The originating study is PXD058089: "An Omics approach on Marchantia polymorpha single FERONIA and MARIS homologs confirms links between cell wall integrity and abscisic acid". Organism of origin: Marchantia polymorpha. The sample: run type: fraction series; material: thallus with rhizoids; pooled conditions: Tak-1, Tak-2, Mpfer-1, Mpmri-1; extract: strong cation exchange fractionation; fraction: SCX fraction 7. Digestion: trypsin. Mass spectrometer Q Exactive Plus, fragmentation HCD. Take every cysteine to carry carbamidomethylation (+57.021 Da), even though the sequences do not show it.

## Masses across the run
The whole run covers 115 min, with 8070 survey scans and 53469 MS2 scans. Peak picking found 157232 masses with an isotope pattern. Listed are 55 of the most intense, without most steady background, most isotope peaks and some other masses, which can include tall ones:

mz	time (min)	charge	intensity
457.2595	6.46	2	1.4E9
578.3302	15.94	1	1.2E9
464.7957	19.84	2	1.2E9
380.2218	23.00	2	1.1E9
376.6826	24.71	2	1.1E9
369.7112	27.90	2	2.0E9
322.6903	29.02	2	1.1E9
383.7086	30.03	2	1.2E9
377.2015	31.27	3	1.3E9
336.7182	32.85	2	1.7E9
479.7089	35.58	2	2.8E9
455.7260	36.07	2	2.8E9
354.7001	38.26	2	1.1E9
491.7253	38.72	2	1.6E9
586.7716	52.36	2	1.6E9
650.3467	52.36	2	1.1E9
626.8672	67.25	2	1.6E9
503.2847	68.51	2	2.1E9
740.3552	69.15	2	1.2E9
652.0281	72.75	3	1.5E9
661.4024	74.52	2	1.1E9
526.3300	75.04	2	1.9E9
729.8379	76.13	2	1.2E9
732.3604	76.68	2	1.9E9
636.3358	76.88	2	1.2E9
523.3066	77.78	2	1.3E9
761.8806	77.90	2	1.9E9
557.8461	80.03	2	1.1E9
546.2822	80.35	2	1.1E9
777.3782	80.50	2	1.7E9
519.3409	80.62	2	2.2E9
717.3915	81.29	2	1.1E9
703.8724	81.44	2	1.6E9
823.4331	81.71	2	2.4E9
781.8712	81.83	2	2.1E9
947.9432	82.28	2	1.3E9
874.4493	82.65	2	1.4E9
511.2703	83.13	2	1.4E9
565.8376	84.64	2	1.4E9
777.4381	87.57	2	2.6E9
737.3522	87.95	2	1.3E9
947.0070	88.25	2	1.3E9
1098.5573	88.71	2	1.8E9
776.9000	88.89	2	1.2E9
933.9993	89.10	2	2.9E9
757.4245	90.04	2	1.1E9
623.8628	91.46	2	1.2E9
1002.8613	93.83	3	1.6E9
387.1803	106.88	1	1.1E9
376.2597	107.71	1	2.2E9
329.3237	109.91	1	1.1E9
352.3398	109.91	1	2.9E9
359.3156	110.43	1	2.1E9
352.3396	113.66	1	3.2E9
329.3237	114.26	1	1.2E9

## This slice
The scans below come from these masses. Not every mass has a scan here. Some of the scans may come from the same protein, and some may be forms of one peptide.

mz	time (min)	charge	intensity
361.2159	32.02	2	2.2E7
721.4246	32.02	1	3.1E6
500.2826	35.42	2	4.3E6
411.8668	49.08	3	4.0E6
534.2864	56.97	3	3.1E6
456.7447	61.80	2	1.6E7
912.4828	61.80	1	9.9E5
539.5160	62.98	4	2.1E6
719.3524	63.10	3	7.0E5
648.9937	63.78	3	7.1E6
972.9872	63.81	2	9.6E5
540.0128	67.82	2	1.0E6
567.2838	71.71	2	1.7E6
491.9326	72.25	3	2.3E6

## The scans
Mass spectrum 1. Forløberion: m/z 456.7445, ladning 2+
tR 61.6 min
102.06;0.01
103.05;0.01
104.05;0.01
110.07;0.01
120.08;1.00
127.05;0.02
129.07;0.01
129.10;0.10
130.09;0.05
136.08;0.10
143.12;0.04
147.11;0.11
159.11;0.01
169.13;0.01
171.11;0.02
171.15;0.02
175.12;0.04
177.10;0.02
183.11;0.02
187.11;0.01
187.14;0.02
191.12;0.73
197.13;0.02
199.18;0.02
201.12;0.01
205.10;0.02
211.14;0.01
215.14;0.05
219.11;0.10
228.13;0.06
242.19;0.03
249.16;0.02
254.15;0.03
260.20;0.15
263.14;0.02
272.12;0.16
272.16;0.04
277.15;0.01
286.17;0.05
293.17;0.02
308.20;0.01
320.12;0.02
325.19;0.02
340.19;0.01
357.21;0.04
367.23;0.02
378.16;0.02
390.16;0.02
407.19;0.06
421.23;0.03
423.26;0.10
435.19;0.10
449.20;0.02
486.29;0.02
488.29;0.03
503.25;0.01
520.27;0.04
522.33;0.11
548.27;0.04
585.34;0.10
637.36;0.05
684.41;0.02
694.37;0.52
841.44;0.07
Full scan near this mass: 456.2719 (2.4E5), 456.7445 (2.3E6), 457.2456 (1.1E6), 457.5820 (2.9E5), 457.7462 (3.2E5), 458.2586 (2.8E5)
Match: AFGDVYLK (confidence 99%)
Fragment assignments: 147.11 y1 +K, 260.20 y2 +L, 423.26 y3 +Y, 522.33 y4 +V, 637.36 y5 +D, 694.37 y6 +G, 841.44 y7 +F, 421.23 y7++, 219.11 b2 +AF, 129.10 y1-H2O, 130.09 y1-NH3, 242.19 y2-H2O, 191.12 a2, 177.10 FG-CO internal, 205.10 FG internal, 249.16 YL-CO internal, 263.14 VY internal, 272.12 GDV internal, 277.15 YL internal, 320.12 FGD internal, 378.16 DVY internal, 435.19 GDVY internal, 120.08 imm(F), 136.08 imm(Y)

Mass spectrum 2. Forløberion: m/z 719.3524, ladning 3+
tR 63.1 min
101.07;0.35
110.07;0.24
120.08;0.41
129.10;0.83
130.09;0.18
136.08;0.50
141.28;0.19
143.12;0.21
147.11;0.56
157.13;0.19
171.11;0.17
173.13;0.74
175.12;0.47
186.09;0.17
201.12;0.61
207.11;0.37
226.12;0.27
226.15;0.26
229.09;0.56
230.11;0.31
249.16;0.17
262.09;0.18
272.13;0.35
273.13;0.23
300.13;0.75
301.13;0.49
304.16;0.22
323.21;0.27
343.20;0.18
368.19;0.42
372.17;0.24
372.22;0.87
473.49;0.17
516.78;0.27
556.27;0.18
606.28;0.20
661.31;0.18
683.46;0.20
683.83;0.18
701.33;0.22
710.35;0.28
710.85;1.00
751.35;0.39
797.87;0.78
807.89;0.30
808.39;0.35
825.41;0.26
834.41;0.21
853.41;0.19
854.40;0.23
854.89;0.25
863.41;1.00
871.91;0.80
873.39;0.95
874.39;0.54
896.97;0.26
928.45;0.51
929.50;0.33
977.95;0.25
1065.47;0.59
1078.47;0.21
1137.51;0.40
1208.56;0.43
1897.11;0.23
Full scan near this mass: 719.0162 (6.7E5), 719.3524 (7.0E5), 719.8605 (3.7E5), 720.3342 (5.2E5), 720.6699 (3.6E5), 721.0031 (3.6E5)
Match: GGNAIQLTFDHKPDVEEER with an M+1 precursor (confidence 99%)
Fragment assignments: 175.12 y1 +R, 304.16 y2 +E, 661.31 y5 +VEE, 873.39 y7 +PD, 751.35 y12++, 807.89 y13++ +L, 871.91 y14++ +Q, 928.45 y15++ +I, 229.09 b3 +GGN, 300.13 b4 +A, 863.41 y14-NH3++, 853.41 b16-NH3++, 272.13 a4, 343.20 QLT internal, 101.07 imm(Q), 110.07 imm(H), 120.08 imm(F), 808.39 y13++ 13C

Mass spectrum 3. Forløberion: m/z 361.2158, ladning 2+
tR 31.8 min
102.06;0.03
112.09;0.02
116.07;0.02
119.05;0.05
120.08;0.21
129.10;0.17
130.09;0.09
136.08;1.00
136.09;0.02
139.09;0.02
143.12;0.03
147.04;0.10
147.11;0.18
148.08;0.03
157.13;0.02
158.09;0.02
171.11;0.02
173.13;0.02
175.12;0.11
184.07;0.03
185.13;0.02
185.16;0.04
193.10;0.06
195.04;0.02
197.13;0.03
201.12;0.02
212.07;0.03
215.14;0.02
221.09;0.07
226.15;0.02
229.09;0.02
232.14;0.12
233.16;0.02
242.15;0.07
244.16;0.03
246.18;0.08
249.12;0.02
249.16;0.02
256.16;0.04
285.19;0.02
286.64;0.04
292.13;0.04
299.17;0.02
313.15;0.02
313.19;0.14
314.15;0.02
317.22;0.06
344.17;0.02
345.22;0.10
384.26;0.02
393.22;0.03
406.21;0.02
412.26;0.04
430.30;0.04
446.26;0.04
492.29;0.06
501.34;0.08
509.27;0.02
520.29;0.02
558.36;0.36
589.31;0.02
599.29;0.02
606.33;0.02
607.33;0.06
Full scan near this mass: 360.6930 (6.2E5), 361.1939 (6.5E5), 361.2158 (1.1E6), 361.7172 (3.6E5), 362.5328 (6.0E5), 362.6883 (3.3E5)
Match: YGALAVK (confidence 99%)
Fragment assignments: 147.11 y1 +K, 246.18 y2 +V, 317.22 y3 +A, 430.30 y4 +L, 501.34 y5 +A, 558.36 y6 +G, 221.09 b2 +YG, 292.13 b3 +A, 129.10 y1-H2O, 130.09 y1-NH3, 193.10 a2, 143.12 AV-CO internal, 157.13 AL-CO internal, 171.11 AV internal, 185.13 AL internal, 242.15 GAL internal, 256.16 ALA internal, 313.19 GALA internal, 136.08 imm(Y)

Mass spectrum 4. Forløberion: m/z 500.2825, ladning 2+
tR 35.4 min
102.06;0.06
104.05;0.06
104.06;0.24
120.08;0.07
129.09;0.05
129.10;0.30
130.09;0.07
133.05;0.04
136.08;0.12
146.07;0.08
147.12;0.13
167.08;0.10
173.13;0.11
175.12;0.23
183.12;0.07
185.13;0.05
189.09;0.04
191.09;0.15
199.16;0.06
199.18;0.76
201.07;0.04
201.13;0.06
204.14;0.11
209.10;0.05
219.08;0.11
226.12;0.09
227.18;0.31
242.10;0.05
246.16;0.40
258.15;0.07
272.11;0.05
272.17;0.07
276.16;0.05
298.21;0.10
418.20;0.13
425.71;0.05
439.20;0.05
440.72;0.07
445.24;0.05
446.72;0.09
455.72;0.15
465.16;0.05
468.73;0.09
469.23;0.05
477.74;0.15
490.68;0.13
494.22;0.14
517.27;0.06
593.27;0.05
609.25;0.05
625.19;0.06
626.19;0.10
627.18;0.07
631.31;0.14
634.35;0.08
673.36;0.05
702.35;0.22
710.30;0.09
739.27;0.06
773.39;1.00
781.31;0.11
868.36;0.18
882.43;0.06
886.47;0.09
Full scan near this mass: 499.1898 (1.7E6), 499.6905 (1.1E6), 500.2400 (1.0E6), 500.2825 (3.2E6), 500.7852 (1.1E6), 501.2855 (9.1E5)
Match: IIAANVGDAR (confidence 99%)
Fragment assignments: 246.16 y2 +AR, 418.20 y4 +GD, 517.27 y5 +V, 631.31 y6 +N, 702.35 y7 +A, 773.39 y8 +A, 886.47 y9 +I, 298.21 b3 +IIA

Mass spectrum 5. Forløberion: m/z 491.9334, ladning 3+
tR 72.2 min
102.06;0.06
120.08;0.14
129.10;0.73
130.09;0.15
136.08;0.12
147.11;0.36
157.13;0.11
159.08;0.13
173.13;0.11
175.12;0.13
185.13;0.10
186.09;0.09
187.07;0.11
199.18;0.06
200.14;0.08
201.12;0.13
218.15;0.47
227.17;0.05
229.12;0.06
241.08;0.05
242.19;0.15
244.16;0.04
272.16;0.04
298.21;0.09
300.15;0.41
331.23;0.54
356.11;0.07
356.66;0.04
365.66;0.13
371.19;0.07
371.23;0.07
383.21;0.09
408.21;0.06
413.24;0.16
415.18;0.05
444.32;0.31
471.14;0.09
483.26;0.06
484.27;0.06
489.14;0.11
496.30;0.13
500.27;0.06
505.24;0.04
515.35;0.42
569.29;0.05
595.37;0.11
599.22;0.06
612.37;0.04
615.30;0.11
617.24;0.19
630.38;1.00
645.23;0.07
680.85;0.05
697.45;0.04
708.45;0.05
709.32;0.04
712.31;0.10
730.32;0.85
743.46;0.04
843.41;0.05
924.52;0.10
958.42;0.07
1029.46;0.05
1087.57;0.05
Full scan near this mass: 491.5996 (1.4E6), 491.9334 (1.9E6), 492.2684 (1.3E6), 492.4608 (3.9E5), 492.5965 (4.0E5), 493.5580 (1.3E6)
Match: LKEEDDIDAILAK with an M+1 precursor (confidence 99%)
Fragment assignments: 147.11 y1 +K, 218.15 y2 +A, 331.23 y3 +L, 444.32 y4 +I, 515.35 y5 +A, 630.38 y6 +D, 743.46 y7 +I, 242.19 b2 +LK, 371.23 b3 +E, 500.27 b4 +E, 615.30 b5 +D, 730.32 b6 +D, 365.66 b6++, 843.41 b7 +I, 958.42 b8 +D, 1029.46 b9 +A, 129.10 y1-H2O, 130.09 y1-NH3, 200.14 y2-H2O, 201.12 y2-NH3, 612.37 y6-H2O, 712.31 b6-H2O, 356.66 b6-H2O++, 157.13 AI-CO internal, 159.08 DA-CO internal, 185.13 AI internal, 187.07 DA internal, 199.18 IL-CO internal, 227.17 IL internal, 229.12 DI internal, 298.21 AIL internal, 300.15 IDA internal, 413.24 IDAI internal, 415.18 DIDA internal, 489.14 EEDD internal, 102.06 imm(E)

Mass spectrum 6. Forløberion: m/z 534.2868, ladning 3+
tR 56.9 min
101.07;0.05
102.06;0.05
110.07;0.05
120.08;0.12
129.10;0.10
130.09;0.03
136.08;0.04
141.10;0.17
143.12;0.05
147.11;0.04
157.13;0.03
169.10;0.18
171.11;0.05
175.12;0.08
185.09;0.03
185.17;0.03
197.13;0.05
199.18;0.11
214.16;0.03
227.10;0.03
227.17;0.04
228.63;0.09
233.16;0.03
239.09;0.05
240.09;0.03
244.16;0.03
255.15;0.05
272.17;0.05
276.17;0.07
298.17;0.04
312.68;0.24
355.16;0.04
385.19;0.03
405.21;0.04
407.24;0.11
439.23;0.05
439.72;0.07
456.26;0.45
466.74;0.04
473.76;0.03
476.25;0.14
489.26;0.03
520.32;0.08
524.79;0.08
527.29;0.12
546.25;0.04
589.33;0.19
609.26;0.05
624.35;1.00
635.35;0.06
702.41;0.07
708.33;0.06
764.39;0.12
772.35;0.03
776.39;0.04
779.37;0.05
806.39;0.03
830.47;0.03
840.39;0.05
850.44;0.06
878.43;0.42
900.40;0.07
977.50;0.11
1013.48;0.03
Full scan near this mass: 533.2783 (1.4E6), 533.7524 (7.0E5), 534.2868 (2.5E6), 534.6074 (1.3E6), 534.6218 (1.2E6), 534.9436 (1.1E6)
Match: VAVHIDENVPAPSPR (confidence 99%)
Fragment assignments: 175.12 y1 +R, 272.17 y2 +P, 456.26 y4 +PS, 228.63 y4++, 527.29 y5 +A, 624.35 y6 +P, 312.68 y6++, 171.11 b2 +VA, 407.24 b4 +VH, 520.32 b5 +I, 635.35 b6 +D, 764.39 b7 +E, 878.43 b8 +N, 439.72 b8++, 977.50 b9 +V, 489.26 b9++, 255.15 y2-NH3, 439.23 y4-NH3, 143.12 a2, 850.44 a8, 141.10 PA-CO internal, 169.10 PA internal, 185.09 PS internal, 197.13 VP internal, 102.06 imm(E), 110.07 imm(H)

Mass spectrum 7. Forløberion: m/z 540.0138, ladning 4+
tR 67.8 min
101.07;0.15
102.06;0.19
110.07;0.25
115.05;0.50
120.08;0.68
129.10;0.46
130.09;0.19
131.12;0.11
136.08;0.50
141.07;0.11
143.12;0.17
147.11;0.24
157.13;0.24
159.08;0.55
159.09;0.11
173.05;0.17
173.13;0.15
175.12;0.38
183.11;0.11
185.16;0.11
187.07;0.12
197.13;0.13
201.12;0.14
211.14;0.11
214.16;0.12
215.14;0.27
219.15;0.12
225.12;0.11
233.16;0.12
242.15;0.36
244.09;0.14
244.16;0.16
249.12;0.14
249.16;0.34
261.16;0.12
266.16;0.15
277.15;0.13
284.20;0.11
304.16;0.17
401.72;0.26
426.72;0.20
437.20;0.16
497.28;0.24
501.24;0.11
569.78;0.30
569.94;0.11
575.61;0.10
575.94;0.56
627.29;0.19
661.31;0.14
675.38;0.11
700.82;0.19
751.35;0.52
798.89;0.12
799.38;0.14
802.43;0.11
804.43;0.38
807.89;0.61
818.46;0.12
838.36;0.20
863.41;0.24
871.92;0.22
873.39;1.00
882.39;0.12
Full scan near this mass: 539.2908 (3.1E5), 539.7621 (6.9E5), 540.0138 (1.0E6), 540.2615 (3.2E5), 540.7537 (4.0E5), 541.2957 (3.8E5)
Match: GGN[+0.9840]AIQLTFDHKPDVEEER with an M+1 precursor (confidence 85%) or GGNAIQLTFDHKPDVEEER with an M+2 precursor (confidence 5%)
Fragment assignments (top candidate): 175.12 y1 +R, 304.16 y2 +E, 661.31 y5 +VEE, 873.39 y7 +PD, 437.20 y7++, 569.78 y9++ +HK, 627.29 y10++ +D, 700.82 y11++ +F, 751.35 y12++ +T, 501.24 y12+++, 807.89 y13++ +L, 871.92 y14++ +Q, 115.05 b2 +GG, 798.89 y13-H2O++, 799.38 y13-NH3++, 863.41 y14-NH3++, 244.09 GN[+0.9840]A internal, 101.07 imm(Q), 102.06 imm(E), 110.07 imm(H), 120.08 imm(F)

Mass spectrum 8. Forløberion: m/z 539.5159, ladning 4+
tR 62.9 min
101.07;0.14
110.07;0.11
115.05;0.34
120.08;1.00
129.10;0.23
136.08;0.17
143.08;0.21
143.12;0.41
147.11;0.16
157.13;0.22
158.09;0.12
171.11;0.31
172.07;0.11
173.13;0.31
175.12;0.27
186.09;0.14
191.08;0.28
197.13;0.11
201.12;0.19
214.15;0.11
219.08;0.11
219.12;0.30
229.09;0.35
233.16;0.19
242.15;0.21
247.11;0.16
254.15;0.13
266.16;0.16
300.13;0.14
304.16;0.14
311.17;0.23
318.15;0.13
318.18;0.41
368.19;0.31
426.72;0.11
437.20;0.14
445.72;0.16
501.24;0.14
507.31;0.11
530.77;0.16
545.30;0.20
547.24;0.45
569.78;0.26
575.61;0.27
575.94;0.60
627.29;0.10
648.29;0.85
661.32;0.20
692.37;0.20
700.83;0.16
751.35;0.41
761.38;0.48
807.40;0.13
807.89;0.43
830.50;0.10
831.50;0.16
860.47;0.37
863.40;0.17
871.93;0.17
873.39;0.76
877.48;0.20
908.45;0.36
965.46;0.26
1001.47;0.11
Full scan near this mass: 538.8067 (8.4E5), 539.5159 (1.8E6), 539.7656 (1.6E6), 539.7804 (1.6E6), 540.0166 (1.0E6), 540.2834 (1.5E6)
Match: GGNAIQLTFDHKPDVEEER (confidence 99%)
Fragment assignments: 175.12 y1 +R, 304.16 y2 +E, 661.32 y5 +VEE, 873.39 y7 +PD, 437.20 y7++, 1001.47 y8 +K, 501.24 y8++, 569.78 y9++ +H, 627.29 y10++ +D, 700.83 y11++ +F, 751.35 y12++ +T, 807.89 y13++ +L, 871.93 y14++ +Q, 115.05 b2 +GG, 229.09 b3 +N, 300.13 b4 +A, 158.09 y1-NH3, 863.40 y14-NH3++, 101.07 imm(Q), 110.07 imm(H), 120.08 imm(F)

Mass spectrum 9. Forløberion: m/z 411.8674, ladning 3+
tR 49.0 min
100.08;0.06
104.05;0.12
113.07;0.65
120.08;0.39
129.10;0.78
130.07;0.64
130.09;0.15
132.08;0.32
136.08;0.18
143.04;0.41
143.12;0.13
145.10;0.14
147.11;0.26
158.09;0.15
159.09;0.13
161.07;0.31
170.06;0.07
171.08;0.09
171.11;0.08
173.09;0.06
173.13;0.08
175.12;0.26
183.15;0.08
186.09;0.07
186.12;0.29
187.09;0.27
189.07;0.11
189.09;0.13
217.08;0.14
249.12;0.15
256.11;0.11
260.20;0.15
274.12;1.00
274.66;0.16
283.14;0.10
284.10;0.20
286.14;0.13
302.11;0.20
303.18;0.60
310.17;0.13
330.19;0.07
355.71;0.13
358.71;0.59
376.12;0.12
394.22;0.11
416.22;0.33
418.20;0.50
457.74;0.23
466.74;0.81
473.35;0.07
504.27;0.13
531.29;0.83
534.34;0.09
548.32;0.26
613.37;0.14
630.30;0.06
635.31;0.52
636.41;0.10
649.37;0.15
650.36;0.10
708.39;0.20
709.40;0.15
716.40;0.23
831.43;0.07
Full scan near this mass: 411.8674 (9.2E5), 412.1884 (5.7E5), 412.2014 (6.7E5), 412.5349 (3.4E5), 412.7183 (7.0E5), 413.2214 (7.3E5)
Match: DWTDGKLDGAR (confidence 99%)
Fragment assignments: 175.12 y1 +R, 303.18 y3 +GA, 418.20 y4 +D, 531.29 y5 +L, 330.19 y6++ +K, 716.40 y7 +G, 358.71 y7++, 831.43 y8 +D, 416.22 y8++, 466.74 y9++ +T, 302.11 b2 +DW, 158.09 y1-NH3, 457.74 y9-H2O++, 284.10 b2-H2O, 274.12 a2, 186.12 GK internal, 189.09 TD-CO internal, 217.08 TD internal, 286.14 LDG internal, 159.09 imm(W)

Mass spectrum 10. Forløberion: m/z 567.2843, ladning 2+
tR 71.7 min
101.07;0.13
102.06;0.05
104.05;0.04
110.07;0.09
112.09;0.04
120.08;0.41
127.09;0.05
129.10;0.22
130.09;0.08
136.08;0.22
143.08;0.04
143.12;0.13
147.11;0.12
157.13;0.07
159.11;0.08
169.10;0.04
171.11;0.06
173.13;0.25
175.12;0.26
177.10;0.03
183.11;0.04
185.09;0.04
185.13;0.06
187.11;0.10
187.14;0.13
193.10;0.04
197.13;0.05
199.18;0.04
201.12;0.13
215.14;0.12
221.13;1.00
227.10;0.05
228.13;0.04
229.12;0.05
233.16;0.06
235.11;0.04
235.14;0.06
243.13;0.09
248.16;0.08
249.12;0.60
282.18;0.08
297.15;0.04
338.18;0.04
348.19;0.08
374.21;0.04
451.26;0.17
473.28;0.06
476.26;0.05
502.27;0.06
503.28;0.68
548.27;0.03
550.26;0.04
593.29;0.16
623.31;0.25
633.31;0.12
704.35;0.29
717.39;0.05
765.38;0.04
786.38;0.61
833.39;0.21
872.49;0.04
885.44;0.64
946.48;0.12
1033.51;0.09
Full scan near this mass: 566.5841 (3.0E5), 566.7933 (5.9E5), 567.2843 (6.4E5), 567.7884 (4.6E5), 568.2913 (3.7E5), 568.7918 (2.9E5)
Match: TFVYGDLYR (confidence 99%)
Fragment assignments: 175.12 y1 +R, 338.18 y2 +Y, 451.26 y3 +L, 623.31 y5 +GD, 786.38 y6 +Y, 885.44 y7 +V, 249.12 b2 +TF, 348.19 b3 +V, 221.13 a2, 201.12 DL-CO internal, 229.12 DL internal, 112.09 imm(R-NH3), 120.08 imm(F), 136.08 imm(Y)

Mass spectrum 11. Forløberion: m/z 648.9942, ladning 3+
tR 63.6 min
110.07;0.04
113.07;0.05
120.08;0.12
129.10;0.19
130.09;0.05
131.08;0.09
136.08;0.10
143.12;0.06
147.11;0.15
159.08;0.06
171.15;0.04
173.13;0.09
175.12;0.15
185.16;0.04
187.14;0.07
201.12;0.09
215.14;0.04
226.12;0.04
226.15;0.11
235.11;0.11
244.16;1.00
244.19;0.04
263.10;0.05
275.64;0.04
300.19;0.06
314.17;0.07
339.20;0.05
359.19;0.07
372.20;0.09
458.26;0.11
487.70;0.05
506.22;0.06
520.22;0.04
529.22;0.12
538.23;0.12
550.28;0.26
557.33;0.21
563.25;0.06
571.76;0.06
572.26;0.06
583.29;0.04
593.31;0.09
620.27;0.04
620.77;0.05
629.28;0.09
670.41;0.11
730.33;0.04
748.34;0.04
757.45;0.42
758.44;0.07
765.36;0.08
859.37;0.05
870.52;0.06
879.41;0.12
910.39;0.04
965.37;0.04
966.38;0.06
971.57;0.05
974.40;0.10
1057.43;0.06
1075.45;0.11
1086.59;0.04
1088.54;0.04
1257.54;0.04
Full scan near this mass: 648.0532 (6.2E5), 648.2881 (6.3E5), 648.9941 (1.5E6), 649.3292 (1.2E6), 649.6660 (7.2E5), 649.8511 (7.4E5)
Match: GTGRPNM[+15.9949]EDTLSIVVDPK (confidence 99%)
Fragment assignments: 147.11 y1 +K, 244.16 y2 +P, 359.19 y3 +D, 458.26 y4 +V, 557.33 y5 +V, 670.41 y6 +I, 757.45 y7 +S, 870.52 y8 +L, 971.57 y9 +T, 1086.59 y10 +D, 159.08 b2 +GT, 372.20 b4 +GR, 583.29 b6 +PN, 730.33 b7 +M[+15.9949], 859.37 b8 +E, 974.40 b9 +D, 487.70 b9++, 1075.45 b10 +T, 538.23 b10++, 129.10 y1-H2O, 130.09 y1-NH3, 226.15 y2-H2O, 1057.43 b10-H2O, 529.22 b10-H2O++, 1257.54 b12-H2O, 629.28 b12-H2O++, 131.08 a2, 173.13 LS-CO internal, 187.14 TL-CO internal, 201.12 LS internal, 215.14 TL internal, 300.19 SIV internal, 314.17 VVD internal

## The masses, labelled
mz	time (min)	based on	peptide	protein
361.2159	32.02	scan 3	YGALAVK	protein-serine/threonine phosphatase (A0AAF6BVH8)
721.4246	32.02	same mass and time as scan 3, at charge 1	YGALAVK	protein-serine/threonine phosphatase (A0AAF6BVH8)
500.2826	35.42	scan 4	IIAANVGDAR	protein-serine/threonine phosphatase (A0AAF6BVH8)
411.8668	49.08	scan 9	DWTDGKLDGAR	protein-serine/threonine phosphatase (A0AAF6BVH8)
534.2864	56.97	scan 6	VAVHIDENVPAPSPR	DUF4110 domain-containing protein (A0AAF6ASZ0)
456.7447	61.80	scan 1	AFGDVYLK	protein-serine/threonine phosphatase (A0AAF6BVH8)
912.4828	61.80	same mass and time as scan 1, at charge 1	AFGDVYLK	protein-serine/threonine phosphatase (A0AAF6BVH8)
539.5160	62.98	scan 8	GGNAIQLTFDHKPDVEEER	protein-serine/threonine phosphatase (A0AAF6BVH8)
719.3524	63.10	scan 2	GGNAIQLTFDHKPDVEEER with an M+1 precursor	protein-serine/threonine phosphatase (A0AAF6BVH8)
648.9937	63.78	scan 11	GTGRPNM[+15.9949]EDTLSIVVDPK	protein-serine/threonine phosphatase (A0AAF6BVH8)
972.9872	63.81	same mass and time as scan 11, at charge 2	GTGRPNM[+15.9949]EDTLSIVVDPK	protein-serine/threonine phosphatase (A0AAF6BVH8)
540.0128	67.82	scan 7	GGN[+0.9840]AIQLTFDHKPDVEEER with an M+1 precursor	protein-serine/threonine phosphatase (A0AAF6BVH8)
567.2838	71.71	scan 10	TFVYGDLYR	DUF4110 domain-containing protein (A0AAF6ASZ0)
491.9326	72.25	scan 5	LKEEDDIDAILAK with an M+1 precursor	DUF4110 domain-containing protein (A0AAF6ASZ0)

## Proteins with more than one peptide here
- Scans 1, 2, 3, 4, 7, 8, 9 and 11: 6 peptides of protein-serine/threonine phosphatase (Mp_7g02800, A0AAF6BVH8). These scans cover residues 64-88, 182-191, 197-215 and 248-266 of its 346 residues.
- Scans 5, 6 and 10: 3 peptides of DUF4110 domain-containing protein (Mp_1g22040, A0AAF6ASZ0). These scans cover residues 34-46, 55-69 and 97-105 of its 652 residues.